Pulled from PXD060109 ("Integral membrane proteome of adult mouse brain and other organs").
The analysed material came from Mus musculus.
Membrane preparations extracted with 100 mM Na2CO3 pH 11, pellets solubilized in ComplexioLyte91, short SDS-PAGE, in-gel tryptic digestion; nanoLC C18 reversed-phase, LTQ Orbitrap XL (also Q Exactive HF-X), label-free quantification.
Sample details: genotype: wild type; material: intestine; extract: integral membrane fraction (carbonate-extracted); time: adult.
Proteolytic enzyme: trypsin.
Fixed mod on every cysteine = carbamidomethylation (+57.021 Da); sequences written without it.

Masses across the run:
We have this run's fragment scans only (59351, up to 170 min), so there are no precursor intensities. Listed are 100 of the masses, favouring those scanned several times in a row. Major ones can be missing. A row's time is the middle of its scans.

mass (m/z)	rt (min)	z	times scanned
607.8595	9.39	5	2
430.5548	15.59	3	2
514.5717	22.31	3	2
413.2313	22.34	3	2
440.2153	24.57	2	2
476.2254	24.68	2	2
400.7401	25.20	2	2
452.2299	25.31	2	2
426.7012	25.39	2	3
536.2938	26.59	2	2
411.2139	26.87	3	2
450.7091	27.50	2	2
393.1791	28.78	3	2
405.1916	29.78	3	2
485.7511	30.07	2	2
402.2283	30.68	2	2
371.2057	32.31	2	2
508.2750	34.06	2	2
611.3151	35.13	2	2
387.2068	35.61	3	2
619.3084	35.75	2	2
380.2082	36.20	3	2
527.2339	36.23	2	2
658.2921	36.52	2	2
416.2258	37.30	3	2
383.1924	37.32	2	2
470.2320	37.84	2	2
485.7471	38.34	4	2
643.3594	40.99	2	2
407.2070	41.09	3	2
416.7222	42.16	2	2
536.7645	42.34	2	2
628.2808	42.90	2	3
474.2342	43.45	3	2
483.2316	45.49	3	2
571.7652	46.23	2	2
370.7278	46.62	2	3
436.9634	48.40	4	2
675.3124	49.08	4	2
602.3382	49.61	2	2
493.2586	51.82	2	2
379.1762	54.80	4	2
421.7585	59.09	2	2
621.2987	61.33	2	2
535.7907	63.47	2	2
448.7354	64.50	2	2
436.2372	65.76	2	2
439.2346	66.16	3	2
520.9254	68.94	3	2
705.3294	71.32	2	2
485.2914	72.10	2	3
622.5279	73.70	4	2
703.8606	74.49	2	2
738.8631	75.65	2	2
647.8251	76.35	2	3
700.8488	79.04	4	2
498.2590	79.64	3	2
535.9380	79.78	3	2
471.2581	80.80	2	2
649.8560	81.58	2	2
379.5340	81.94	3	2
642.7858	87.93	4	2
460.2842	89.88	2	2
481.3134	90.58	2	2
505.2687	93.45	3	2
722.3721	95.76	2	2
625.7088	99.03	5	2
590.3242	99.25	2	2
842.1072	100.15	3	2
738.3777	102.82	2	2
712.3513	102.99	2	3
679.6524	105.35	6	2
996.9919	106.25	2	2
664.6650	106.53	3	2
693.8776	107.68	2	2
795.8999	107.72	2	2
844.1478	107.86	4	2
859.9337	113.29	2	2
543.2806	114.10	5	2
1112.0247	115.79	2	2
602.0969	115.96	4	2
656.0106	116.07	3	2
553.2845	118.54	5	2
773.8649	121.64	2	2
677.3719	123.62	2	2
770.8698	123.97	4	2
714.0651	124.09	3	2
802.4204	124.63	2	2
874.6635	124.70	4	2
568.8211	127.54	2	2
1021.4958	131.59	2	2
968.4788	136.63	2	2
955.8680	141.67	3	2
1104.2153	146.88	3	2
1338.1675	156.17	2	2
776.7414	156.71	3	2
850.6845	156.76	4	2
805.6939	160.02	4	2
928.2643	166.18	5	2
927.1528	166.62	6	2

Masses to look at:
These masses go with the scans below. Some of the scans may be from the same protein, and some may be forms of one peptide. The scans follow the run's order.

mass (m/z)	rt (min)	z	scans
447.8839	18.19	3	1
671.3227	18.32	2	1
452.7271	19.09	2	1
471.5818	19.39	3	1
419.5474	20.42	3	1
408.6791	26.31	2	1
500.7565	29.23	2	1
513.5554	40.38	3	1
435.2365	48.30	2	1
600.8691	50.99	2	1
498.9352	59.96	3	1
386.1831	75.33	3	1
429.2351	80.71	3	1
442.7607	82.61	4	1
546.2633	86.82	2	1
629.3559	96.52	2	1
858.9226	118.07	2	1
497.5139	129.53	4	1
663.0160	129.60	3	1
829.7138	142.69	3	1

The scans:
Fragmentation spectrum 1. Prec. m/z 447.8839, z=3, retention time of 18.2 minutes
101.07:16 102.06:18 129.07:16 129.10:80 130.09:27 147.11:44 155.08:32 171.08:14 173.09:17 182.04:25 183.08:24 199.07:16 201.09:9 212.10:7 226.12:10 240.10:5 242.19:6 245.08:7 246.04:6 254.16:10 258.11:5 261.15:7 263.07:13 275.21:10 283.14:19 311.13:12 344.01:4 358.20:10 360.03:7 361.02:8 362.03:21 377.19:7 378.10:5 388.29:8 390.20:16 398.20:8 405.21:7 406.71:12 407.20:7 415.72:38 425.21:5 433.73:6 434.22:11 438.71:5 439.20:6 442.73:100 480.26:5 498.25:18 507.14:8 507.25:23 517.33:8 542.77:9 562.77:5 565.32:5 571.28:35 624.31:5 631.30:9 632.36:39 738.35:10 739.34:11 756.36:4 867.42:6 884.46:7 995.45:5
Proposed sequence: EAGAEPRPESGNK
Estimated probability: 99%
Protein: Alpha-1,2-mannosyltransferase ALG9 (Alg9, Q8VDI9)
Assigned peaks:
int(AG-CO)	101.07
a1	102.06
int(AG)	129.07
y1-H2O	129.10
y1-NH3	130.09
y1	147.11
a2	173.09
b2-H2O	183.08
b2	201.09
b3-H2O	240.10
int(PR)	254.16
b3	258.11
y2	261.15
b4-H2O	311.13
y4	405.21
y8-H2O++	433.73
y8-NH3++	434.22
y8++	442.73
int(EPRP)	480.26
y9-H2O++	498.25
y9++	507.25
y10++	542.77
y11-NH3++	562.77
y11++	571.28
int(PRPESG)	624.31
y6	631.30
y8	884.46
Further peaks fit a co-eluting peptide: DM[Oxidation]DELKK/2 at m/z 447.72, with b2 263.07, y2 275.21, b3 378.10, y3 388.29, b4 507.14, y4 517.33, y5 632.36

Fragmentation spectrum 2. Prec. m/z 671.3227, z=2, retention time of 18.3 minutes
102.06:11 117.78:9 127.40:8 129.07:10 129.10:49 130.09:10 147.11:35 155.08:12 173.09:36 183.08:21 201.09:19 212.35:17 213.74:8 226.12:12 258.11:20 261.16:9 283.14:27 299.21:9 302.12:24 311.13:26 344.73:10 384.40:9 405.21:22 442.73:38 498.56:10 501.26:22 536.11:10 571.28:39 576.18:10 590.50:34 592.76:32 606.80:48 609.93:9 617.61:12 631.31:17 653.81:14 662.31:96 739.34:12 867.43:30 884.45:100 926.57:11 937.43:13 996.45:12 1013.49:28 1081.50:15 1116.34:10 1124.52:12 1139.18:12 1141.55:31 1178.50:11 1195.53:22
Same neutral mass as scan 1, at another charge and at about the same time. Recurring here: that scan's b3, y1, y2, y4, y6, y8, y8++ and y11++.
Proposed sequence: EAGAEPRPESGNK
Estimated probability: 99%
Protein: Alpha-1,2-mannosyltransferase ALG9 (Alg9, Q8VDI9)
Assigned peaks:
a1	102.06
int(AG)	129.07
y1-H2O	129.10
y1-NH3	130.09
y1	147.11
a2	173.09
b2-H2O	183.08
b2	201.09
b3	258.11
y2	261.16
b4-H2O	311.13
y4	405.21
y8++	442.73
y11++	571.28
y12++	606.80
y6	631.31
precursor-H2O++	662.31
y8-NH3	867.43
y8	884.45
b9	937.43
y9	1013.49
y11	1141.55
b12-NH3	1178.50
b12	1195.53

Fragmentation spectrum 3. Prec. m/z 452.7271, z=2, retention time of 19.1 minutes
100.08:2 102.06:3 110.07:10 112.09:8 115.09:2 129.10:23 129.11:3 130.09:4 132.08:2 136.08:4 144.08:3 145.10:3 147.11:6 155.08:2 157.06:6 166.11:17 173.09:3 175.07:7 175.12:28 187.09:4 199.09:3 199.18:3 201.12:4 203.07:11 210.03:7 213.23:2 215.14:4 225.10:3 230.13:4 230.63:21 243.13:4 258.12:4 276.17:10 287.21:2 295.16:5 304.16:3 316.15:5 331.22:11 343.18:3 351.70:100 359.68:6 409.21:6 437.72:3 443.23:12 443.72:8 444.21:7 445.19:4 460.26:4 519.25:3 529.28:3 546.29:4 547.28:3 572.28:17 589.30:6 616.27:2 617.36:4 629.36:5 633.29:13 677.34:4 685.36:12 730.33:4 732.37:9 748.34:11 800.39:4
Proposed sequence: SDLEERR
Estimated probability: 99%
Protein: Ras-related protein Ral-B (Ralb, Q9JIW9)
Assigned peaks:
immonium E	102.06
immonium R-NH3	112.09
immonium R	129.11
a2	175.07
y1	175.12
b2	203.07
int(LE-CO)	215.14
int(LE)	243.13
y4++	295.16
b3	316.15
y2	331.22
y5-NH3++	343.18
y5++	351.70
y6++	409.21
y3-NH3	443.23
precursor-H2O++	443.72
precursor-NH3++	444.21
b4	445.19
y3	460.26
y4-NH3	572.28
y4	589.30
y5-NH3	685.36
b6	730.33
y6-NH3	800.39

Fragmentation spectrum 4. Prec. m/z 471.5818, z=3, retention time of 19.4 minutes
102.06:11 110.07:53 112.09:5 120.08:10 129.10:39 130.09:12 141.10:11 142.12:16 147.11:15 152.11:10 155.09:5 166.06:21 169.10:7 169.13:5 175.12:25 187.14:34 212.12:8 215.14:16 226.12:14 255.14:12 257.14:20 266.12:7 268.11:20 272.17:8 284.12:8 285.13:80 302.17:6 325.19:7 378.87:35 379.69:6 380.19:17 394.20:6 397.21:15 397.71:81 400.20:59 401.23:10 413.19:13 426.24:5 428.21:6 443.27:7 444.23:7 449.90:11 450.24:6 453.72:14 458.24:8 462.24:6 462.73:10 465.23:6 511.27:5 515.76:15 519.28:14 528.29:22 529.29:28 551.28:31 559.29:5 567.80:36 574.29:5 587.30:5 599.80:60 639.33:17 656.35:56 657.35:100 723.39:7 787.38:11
Proposed sequence: LTPADKAEHM[Oxidation]KR
Estimated probability: 99%
Protein: Lipid droplet-regulating VLDL assembly factor AUP1 (Aup1, P70295)
Assigned peaks:
immonium E	102.06
immonium H	110.07
immonium R-NH3	112.09
y1	175.12
a2	187.14
b2	215.14
int(PAD)	284.12
y6++	394.20
y10+++	400.20
y7-CH4SO++	426.24
y3	450.24
y7++	458.24
y8++	515.76
y9-CH4SO++	519.28
y9++	551.28
y10-CH4SO++	567.80
y4	587.30
y10++	599.80
y6-CH4SO	723.39
y6	787.38

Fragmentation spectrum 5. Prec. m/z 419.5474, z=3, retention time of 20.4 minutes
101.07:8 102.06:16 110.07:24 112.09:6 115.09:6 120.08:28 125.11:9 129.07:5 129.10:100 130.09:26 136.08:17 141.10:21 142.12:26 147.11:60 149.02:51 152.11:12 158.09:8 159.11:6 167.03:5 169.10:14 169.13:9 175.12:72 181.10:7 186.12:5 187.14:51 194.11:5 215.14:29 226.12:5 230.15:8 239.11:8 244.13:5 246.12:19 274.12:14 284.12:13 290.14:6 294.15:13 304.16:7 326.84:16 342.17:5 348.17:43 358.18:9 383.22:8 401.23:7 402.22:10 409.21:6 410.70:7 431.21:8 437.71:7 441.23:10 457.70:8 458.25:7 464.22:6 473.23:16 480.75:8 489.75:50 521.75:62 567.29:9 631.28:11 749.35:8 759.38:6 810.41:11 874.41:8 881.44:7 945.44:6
Relative to scan 4, this peptide measures about 156.10 Da lighter. Shared peaks include scan 4's b2. Moved by the same mass, divided by the ion's charge: scan 4's y3 to 294.15 (y2 here), y4 to 431.21 (y3 here), y6 to 631.28 (y5 here), y8++ to 437.71 (y7++ here), y9++ to 473.23 (y8++ here).
Proposed sequence: LTPADKAEHM[Oxidation]K
Estimated probability: 99%
Protein: Lipid droplet-regulating VLDL assembly factor AUP1 (Aup1, P70295)
Assigned peaks:
immonium E	102.06
immonium H	110.07
y1-H2O	129.10
y1-NH3	130.09
y1	147.11
a2	187.14
b2	215.14
y2-CH4SO	230.15
int(PAD)	284.12
y2	294.15
y9+++	348.17
y3	431.21
y7++	437.71
y8-CH4SO++	441.23
y8-H2O++	464.22
y8++	473.23
y9-CH4SO++	489.75
y9++	521.75
y5-CH4SO	567.29
y5	631.28
y6	759.38
y7-CH4SO	810.41
y7	874.41
y8-CH4SO	881.44
y8	945.44

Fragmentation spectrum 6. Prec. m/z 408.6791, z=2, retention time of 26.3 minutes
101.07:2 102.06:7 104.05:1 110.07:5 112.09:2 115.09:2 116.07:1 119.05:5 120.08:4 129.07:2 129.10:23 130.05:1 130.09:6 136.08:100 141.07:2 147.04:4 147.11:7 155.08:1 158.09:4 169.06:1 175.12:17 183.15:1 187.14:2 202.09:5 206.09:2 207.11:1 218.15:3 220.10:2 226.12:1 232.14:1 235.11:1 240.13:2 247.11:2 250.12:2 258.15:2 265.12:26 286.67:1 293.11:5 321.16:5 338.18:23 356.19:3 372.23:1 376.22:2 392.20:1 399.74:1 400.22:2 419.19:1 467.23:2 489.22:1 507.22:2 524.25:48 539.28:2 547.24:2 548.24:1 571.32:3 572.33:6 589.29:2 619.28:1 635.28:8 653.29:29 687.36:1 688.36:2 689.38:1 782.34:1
Proposed sequence: unknown

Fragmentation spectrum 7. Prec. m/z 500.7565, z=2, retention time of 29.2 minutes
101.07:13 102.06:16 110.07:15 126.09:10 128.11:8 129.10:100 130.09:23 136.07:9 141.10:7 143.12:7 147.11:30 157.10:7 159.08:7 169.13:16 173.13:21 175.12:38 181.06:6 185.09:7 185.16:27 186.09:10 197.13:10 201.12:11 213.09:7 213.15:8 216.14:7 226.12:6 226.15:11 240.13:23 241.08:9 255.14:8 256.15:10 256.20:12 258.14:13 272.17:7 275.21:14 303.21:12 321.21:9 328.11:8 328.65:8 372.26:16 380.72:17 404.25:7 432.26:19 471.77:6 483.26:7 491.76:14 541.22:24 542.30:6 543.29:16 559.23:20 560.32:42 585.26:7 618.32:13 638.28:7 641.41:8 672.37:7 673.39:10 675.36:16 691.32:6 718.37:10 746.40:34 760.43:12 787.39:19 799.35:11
Proposed sequence: [Gln->pyro-Glu]-QESLQERK
Estimated probability: 99%
Protein: Lipid droplet-regulating VLDL assembly factor AUP1 (Aup1, P70295)
Assigned peaks:
immonium Q	101.07
immonium E	102.06
y1-H2O	129.10
y1-NH3	130.09
y1	147.11
a2	213.09
b2	241.08
y2	303.21
b3	328.11
y6++	380.72
y3	432.26
precursor-H2O++	491.76
y4-H2O	542.30
y4-NH3	543.29
y4	560.32
y5	673.39
y6	760.43

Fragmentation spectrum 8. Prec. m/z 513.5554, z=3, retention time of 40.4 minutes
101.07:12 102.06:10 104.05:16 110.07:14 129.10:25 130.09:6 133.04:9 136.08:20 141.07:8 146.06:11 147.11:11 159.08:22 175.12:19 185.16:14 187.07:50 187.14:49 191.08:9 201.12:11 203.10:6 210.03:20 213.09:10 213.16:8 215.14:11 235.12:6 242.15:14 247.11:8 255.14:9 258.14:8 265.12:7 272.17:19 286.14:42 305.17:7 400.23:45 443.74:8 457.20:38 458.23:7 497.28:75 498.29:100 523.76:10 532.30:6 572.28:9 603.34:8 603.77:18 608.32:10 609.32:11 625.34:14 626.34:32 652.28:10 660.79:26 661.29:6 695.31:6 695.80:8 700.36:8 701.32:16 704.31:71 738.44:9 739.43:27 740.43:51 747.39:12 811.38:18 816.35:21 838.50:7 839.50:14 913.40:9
Proposed sequence: MSNCCEEISRPR
Estimated probability: 99%
Protein: Palmitoyltransferase ZDHHC21 (Zdhhc21, Q9D270)
Assigned peaks:
immonium E	102.06
immonium M	104.05
immonium C(cam)	133.04
y1	175.12
a2	191.08
y2-NH3	255.14
y2	272.17
y7++	443.74
y8++	523.76
y9++	603.77
y10-NH3++	652.28
y10++	660.79
y11-H2O++	695.31
y11-NH3++	695.80
y11++	704.31
Further peaks fit a co-eluting peptide: GEVLQPQPR/2 at m/z 512.28, with b2 187.07, b3 286.14, y3 400.23, y4 497.28, y5 625.34

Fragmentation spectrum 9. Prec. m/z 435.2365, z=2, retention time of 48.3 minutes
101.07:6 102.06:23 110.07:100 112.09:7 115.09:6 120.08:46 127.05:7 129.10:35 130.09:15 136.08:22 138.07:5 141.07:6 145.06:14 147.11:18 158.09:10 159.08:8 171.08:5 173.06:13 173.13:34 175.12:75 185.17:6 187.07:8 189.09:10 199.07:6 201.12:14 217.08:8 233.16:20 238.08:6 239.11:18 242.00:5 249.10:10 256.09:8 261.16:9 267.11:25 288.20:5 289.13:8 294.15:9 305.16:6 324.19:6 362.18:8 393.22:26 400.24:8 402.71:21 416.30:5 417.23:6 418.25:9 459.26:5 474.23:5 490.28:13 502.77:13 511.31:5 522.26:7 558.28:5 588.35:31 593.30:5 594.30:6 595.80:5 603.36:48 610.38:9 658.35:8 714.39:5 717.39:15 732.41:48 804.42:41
Proposed sequence: HELAIMR
Estimated probability: 99%
Protein: Palmitoyltransferase ZDHHC21 (Zdhhc21, Q9D270)
Assigned peaks:
immonium E	102.06
immonium H	110.07
immonium R-NH3	112.09
y1-NH3	158.09
y1	175.12
a2	239.11
b2-H2O	249.10
b2	267.11
y2-NH3	289.13
b3-H2O	362.18
y4	490.28
y5	603.36
y6-H2O	714.39
y6	732.41

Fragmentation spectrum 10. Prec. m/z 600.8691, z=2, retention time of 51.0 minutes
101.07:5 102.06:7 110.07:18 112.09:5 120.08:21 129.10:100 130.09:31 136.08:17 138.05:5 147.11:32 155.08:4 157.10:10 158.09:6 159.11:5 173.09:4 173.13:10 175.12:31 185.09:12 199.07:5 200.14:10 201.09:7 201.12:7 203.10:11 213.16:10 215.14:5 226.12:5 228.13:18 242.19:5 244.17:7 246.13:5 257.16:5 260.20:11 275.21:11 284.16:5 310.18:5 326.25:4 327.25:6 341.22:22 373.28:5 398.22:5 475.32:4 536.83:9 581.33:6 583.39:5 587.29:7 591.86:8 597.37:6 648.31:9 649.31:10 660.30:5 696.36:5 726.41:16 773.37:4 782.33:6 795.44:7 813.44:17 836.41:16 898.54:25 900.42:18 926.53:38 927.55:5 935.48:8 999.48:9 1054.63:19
Proposed sequence: RVELVESLKK
Estimated probability: 99%
Protein: Lipid droplet-regulating VLDL assembly factor AUP1 (Aup1, P70295)
Assigned peaks:
immonium E	102.06
immonium R-NH3	112.09
y1-H2O	129.10
y1-NH3	130.09
y1	147.11
y2	275.21
b7-H2O++	398.22
y4	475.32
precursor-H2O++	591.86
b5	597.37
b6	726.41
b7-H2O	795.44
b7	813.44
a8	898.54
b8	926.53
y8-H2O	927.55
b9	1054.63

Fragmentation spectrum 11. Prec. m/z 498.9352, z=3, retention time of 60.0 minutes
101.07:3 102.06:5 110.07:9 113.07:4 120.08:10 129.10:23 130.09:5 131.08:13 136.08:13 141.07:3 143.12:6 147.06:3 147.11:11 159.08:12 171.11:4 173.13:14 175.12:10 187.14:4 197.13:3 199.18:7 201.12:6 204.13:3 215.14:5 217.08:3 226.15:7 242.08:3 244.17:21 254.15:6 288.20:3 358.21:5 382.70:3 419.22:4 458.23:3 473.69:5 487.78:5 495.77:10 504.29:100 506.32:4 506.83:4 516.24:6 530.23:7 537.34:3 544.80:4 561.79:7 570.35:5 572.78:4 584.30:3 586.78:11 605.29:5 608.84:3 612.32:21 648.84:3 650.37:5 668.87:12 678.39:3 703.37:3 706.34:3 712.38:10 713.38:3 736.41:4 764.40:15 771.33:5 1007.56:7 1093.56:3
Proposed sequence: ASLTDPGRLPENPK
Estimated probability: 99%
Protein: Palmitoyltransferase ZDHHC21 (Zdhhc21, Q9D270)
Assigned peaks:
immonium E	102.06
y1-H2O	129.10
y1-NH3	130.09
a2	131.08
b2-H2O	141.07
y1	147.11
b2	159.08
int(SL-CO)	173.13
int(LT-CO)	187.14
int(LT-H2O)	197.13
int(SL)	201.12
int(LT)	215.14
int(TD)	217.08
y2-H2O	226.15
y2	244.17
b3-H2O	254.15
y3	358.21
b10-H2O++	495.77
y9++	504.29
y10++	561.79
y5	584.30
y11++	612.32
y12++	668.87
y13-H2O++	703.37
y13++	712.38
y9	1007.56

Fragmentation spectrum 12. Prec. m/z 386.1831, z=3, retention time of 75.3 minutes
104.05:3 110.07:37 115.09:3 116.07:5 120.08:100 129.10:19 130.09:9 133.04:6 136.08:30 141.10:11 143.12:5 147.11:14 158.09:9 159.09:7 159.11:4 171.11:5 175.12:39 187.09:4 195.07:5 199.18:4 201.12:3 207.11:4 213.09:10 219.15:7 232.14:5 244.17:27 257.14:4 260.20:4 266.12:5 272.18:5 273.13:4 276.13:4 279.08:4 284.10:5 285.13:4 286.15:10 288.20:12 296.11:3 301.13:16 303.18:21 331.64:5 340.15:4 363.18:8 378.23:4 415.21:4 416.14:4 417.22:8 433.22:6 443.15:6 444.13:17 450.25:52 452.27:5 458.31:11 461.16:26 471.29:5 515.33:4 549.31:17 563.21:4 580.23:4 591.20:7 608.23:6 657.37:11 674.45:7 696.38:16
Proposed sequence: CYHFVFQR
Estimated probability: 99%
Protein: Alpha-1,2-mannosyltransferase ALG9 (Alg9, Q8VDI9)
Assigned peaks:
immonium H	110.07
immonium F	120.08
a1	133.04
immonium Y	136.08
y1-NH3	158.09
y1	175.12
int(HF-CO)	257.14
int(YH-CO)	273.13
int(FQ)	276.13
int(HF)	285.13
y2-NH3	286.15
a2	296.11
int(YH)	301.13
y2	303.18
y6++	417.22
y3-NH3	433.22
b3-H2O	443.15
y3	450.25
b3	461.16
y4	549.31
a4	580.23
b4	608.23
y5	696.38

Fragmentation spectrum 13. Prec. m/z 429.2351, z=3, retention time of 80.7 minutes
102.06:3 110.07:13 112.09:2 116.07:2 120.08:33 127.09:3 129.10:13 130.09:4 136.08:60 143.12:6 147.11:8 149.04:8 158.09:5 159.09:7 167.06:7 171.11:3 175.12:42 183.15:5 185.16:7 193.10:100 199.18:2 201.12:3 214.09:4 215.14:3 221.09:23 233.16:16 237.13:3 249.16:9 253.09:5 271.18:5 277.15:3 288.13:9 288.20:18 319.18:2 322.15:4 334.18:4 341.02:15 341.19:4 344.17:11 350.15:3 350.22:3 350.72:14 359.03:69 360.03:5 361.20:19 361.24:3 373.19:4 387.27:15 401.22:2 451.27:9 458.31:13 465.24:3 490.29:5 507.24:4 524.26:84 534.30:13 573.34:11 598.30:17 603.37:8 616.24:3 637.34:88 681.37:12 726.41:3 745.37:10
Proposed sequence: LVHDFTDAVIR
Estimated probability: 99%
Protein: Cytochrome P450 4F3 (Cyp4f3, Q99N16)
Assigned peaks:
immonium H	110.07
immonium R-NH3	112.09
immonium F	120.08
y1-NH3	158.09
y1	175.12
a2	185.16
y2-NH3	271.18
y2	288.20
b3	350.22
y3	387.27
y4	458.31
b4	465.24
y5	573.34

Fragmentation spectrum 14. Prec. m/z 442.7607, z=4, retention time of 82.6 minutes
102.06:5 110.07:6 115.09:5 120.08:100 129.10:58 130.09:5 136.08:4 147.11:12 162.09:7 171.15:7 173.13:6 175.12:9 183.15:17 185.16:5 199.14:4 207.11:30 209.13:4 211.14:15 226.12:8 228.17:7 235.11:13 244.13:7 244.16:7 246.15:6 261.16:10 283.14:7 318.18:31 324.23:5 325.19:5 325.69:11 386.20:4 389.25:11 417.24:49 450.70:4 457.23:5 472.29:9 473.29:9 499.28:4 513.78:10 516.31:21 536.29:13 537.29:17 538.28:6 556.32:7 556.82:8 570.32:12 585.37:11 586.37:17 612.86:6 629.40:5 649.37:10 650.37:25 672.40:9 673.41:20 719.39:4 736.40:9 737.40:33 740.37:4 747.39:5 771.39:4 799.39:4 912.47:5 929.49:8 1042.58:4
Proposed sequence: VKSEEDKIPLLVVGNK
Estimated probability: 99%
Protein: Ras-related protein Ral-B (Ralb, Q9JIW9)
Assigned peaks:
immonium E	102.06
y1-H2O	129.10
y1-NH3	130.09
y1	147.11
y4++	209.13
b2-NH3	211.14
b2	228.17
y2-NH3	244.13
y2	261.16
y3	318.18
int(IPL)	324.23
y4	417.24
y5-NH3	499.28
b9++	513.78
y5	516.31
b10++	570.32
y6	629.40
b7-NH3	799.39
b8-NH3	912.47
b8	929.49

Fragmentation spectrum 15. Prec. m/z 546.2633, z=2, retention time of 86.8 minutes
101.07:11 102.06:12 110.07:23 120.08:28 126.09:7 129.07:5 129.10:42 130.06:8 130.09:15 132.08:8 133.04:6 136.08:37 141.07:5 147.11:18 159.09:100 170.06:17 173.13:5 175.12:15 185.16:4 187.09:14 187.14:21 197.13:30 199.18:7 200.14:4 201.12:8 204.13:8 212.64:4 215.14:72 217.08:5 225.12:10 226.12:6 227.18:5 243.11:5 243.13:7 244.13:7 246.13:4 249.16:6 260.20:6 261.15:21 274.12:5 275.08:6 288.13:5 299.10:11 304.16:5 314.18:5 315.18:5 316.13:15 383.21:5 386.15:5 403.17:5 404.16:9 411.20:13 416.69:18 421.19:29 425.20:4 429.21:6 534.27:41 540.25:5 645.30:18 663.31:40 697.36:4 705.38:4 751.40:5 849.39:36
Proposed sequence: ELWELCNK
Estimated probability: 99%
Protein: Palmitoyltransferase ZDHHC21 (Zdhhc21, Q9D270)
Assigned peaks:
a1	102.06
y1-H2O	129.10
y1-NH3	130.09
immonium C(cam)	133.04
y1	147.11
immonium W	159.09
a2	215.14
b2-H2O	225.12
b2	243.13
y2-NH3	244.13
int(LC-CO)	246.13
y2	261.15
int(LC)	274.12
int(CN)	275.08
int(WE-CO)	288.13
int(WE)	316.13
y3-NH3	404.16
b3-H2O	411.20
y6-NH3++	416.69
y3	421.19
y6++	425.20
b3	429.21
y4	534.27
b4-H2O	540.25
y5-H2O	645.30
y5	663.31
y6	849.39

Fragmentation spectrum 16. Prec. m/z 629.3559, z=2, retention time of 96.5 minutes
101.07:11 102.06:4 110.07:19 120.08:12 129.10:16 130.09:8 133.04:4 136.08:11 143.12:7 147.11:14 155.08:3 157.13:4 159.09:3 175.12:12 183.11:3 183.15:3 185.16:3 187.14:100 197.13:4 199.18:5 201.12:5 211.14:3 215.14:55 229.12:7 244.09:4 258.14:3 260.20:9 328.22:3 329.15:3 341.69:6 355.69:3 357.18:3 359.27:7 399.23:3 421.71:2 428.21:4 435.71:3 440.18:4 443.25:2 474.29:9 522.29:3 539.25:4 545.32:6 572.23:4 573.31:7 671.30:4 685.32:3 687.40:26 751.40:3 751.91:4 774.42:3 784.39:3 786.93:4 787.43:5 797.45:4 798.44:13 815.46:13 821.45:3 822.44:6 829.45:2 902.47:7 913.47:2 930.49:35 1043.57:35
Proposed sequence: TLLDQGGVDVLK
Estimated probability: 99%
Protein: Cytochrome P450 4F3 (Cyp4f3, Q99N16)
Assigned peaks:
immonium Q	101.07
y1-H2O	129.10
y1-NH3	130.09
y1	147.11
a2	187.14
b2-H2O	197.13
int(LD-CO)	201.12
b2	215.14
int(LD)	229.12
int(DQ)	244.09
y2	260.20
b3	328.22
int(GGVD)	329.15
int(LDQ)	357.18
y3	359.27
y8-H2O++	399.23
b4	443.25
y4	474.29
y10++	522.29
y7	687.40
y8-H2O	797.45
y8-NH3	798.44
y8	815.46
y9-NH3	913.47
y9	930.49
y10	1043.57

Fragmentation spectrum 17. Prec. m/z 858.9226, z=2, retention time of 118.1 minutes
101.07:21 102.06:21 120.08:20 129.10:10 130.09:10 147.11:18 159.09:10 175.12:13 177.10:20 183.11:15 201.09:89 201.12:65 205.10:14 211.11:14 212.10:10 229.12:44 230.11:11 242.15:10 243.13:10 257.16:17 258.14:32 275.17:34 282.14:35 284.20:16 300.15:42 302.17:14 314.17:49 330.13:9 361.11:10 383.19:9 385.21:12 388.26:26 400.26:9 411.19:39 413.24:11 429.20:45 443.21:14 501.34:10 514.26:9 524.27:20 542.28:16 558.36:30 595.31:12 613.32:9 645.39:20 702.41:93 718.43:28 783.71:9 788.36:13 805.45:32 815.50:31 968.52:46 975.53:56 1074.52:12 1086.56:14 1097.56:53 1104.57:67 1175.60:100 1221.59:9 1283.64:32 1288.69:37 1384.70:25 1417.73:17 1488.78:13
Proposed sequence: GFQTWEYSPVYAIR
Estimated probability: 99%
Protein: Alpha-1,2-mannosyltransferase ALG9 (Alg9, Q8VDI9)
Assigned peaks:
immonium Q	101.07
immonium E	102.06
immonium F	120.08
immonium W	159.09
y1	175.12
a2	177.10
b2	205.10
y6	718.43
y7	805.45
y8	968.52
y9	1097.56
y10	1283.64
y11	1384.70

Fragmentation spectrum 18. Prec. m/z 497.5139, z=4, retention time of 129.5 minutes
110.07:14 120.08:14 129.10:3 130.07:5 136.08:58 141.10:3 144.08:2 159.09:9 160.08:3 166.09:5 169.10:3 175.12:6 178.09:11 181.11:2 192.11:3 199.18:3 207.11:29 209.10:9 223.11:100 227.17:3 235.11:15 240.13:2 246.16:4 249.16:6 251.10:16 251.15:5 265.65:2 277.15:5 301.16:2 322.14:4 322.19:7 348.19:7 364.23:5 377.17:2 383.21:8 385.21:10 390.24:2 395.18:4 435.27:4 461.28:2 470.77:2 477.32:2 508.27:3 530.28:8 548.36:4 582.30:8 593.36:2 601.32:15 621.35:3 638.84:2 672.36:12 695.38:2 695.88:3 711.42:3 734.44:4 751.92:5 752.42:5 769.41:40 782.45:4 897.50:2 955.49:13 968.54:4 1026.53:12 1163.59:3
Proposed sequence: SYAYLLLHAWPAAFHAR
Estimated probability: 99%
Protein: Alpha-1,2-mannosyltransferase ALG9 (Alg9, Q8VDI9)
Assigned peaks:
immonium H	110.07
immonium F	120.08
immonium Y	136.08
int(PA-CO)	141.10
immonium W	159.09
int(PA)	169.10
y1	175.12
int(HA-CO)	181.11
y3++	192.11
int(LL-CO)	199.18
int(YA-CO)	207.11
int(HA)	209.10
a2	223.11
int(LL)	227.17
int(YA)	235.11
int(PAA)	240.13
y2	246.16
int(YL-CO)	249.16
b2	251.10
int(LH)	251.15
y4++	265.65
int(YL)	277.15
y5++	301.16
b3	322.14
int(LHA)	322.19
int(AYL)	348.19
int(LLH)	364.23
y3	383.21
y7++	385.21
int(YLL)	390.24
int(HAW)	395.18
int(LLHA)	435.27
int(AYLL)	461.28
int(LLLH)	477.32
int(LHAW)	508.27
y4	530.28
y10++	582.30
y5	601.32
y11++	638.84
y6	672.36
y12++	695.38
y12++ isotope	695.88
y13++	751.92
y7	769.41
y8	955.49
y9	1026.53
y10	1163.59

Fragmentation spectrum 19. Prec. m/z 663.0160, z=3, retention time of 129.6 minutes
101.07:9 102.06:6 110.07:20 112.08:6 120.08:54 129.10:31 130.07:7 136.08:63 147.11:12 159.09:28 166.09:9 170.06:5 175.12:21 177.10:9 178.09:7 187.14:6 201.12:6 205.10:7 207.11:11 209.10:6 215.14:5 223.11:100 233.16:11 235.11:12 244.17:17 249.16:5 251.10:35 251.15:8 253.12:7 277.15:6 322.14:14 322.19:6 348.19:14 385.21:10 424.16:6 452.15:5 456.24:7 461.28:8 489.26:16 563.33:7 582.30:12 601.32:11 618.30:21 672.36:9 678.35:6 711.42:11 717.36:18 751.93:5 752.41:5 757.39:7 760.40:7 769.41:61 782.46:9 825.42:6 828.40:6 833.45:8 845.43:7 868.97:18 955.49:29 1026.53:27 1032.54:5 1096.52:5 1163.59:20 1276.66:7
Same neutral mass as scan 18, at another charge and at about the same time. Shared peaks include that scan's y6, y7, y7++, y8, y9, y10, y10++ and y13++.
Proposed sequence: SYAYLLLHAWPAAFHAR
Estimated probability: 99%
Protein: Alpha-1,2-mannosyltransferase ALG9 (Alg9, Q8VDI9)
Assigned peaks:
immonium H	110.07
immonium F	120.08
immonium Y	136.08
immonium W	159.09
y1	175.12
int(YA-CO)	207.11
int(HA)	209.10
a2	223.11
int(YA)	235.11
int(YL-CO)	249.16
b2	251.10
int(LH)	251.15
int(YL)	277.15
b3	322.14
int(LHA)	322.19
int(AYL)	348.19
y7++	385.21
int(AYLL)	461.28
y10++	582.30
y5	601.32
y6	672.36
y13++	751.93
y7	769.41
y14++	833.45
y15++	868.97
y8	955.49
y9	1026.53
b9	1032.54
y10	1163.59
y11	1276.66

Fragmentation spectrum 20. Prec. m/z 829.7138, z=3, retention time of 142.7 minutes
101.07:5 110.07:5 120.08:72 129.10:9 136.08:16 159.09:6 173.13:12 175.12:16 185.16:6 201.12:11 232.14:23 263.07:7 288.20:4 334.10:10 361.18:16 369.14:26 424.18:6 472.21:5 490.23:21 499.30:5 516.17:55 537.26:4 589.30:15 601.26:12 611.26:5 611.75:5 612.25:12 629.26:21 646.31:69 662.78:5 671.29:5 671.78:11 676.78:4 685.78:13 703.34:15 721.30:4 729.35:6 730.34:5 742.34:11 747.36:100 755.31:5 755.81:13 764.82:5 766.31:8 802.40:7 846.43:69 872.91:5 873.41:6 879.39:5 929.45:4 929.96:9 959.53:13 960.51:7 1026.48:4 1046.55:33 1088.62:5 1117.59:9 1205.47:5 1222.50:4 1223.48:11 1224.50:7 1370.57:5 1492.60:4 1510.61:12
Proposed sequence: unassigned

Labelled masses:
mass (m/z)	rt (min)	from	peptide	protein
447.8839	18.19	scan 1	EAGAEPRPESGNK	Alg9
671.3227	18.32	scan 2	EAGAEPRPESGNK	Alg9
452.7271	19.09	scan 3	SDLEERR	Ralb
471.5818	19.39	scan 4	LTPADKAEHM[Oxidation]KR	Aup1
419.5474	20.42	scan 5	LTPADKAEHM[Oxidation]K	Aup1
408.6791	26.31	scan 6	unknown	-
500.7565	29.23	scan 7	[Gln->pyro-Glu]-QESLQERK	Aup1
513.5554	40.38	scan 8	MSNCCEEISRPR	Zdhhc21
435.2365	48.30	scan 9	HELAIMR	Zdhhc21
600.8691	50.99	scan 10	RVELVESLKK	Aup1
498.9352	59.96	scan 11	ASLTDPGRLPENPK	Zdhhc21
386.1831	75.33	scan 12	CYHFVFQR	Alg9
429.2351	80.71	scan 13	LVHDFTDAVIR	Cyp4f3
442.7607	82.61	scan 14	VKSEEDKIPLLVVGNK	Ralb
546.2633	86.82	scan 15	ELWELCNK	Zdhhc21
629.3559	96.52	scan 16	TLLDQGGVDVLK	Cyp4f3
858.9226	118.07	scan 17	GFQTWEYSPVYAIR	Alg9
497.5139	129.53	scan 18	SYAYLLLHAWPAAFHAR	Alg9
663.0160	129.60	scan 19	SYAYLLLHAWPAAFHAR	Alg9
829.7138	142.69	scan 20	unknown	-

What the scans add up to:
- Scans 1, 2, 12, 17, 18 and 19: 4 peptides of Alpha-1,2-mannosyltransferase ALG9 (Alg9, Q8VDI9). These scans cover residues 37-49, 99-129 and 393-400 of its 611 residues.
- Scans 3 and 14: 2 peptides of Ras-related protein Ral-B (Ralb, Q9JIW9). These scans cover residues 114-136 of its 206 residues.
- Scans 4, 5, 7 and 10: 4 peptides of Lipid droplet-regulating VLDL assembly factor AUP1 (Aup1, P70295). These scans cover residues 135-144, 259-270 and 383-390 of its 410 residues.
- Scans 8, 9, 11 and 15: 4 peptides of Palmitoyltransferase ZDHHC21 (Zdhhc21, Q9D270). These scans cover residues 67-80, 87-94, 175-181 and 215-226 of its 265 residues.
- Scans 13 and 16: 2 peptides of Cytochrome P450 4F3 (Cyp4f3, Q99N16). These scans cover residues 262-272 and 277-288 of its 524 residues.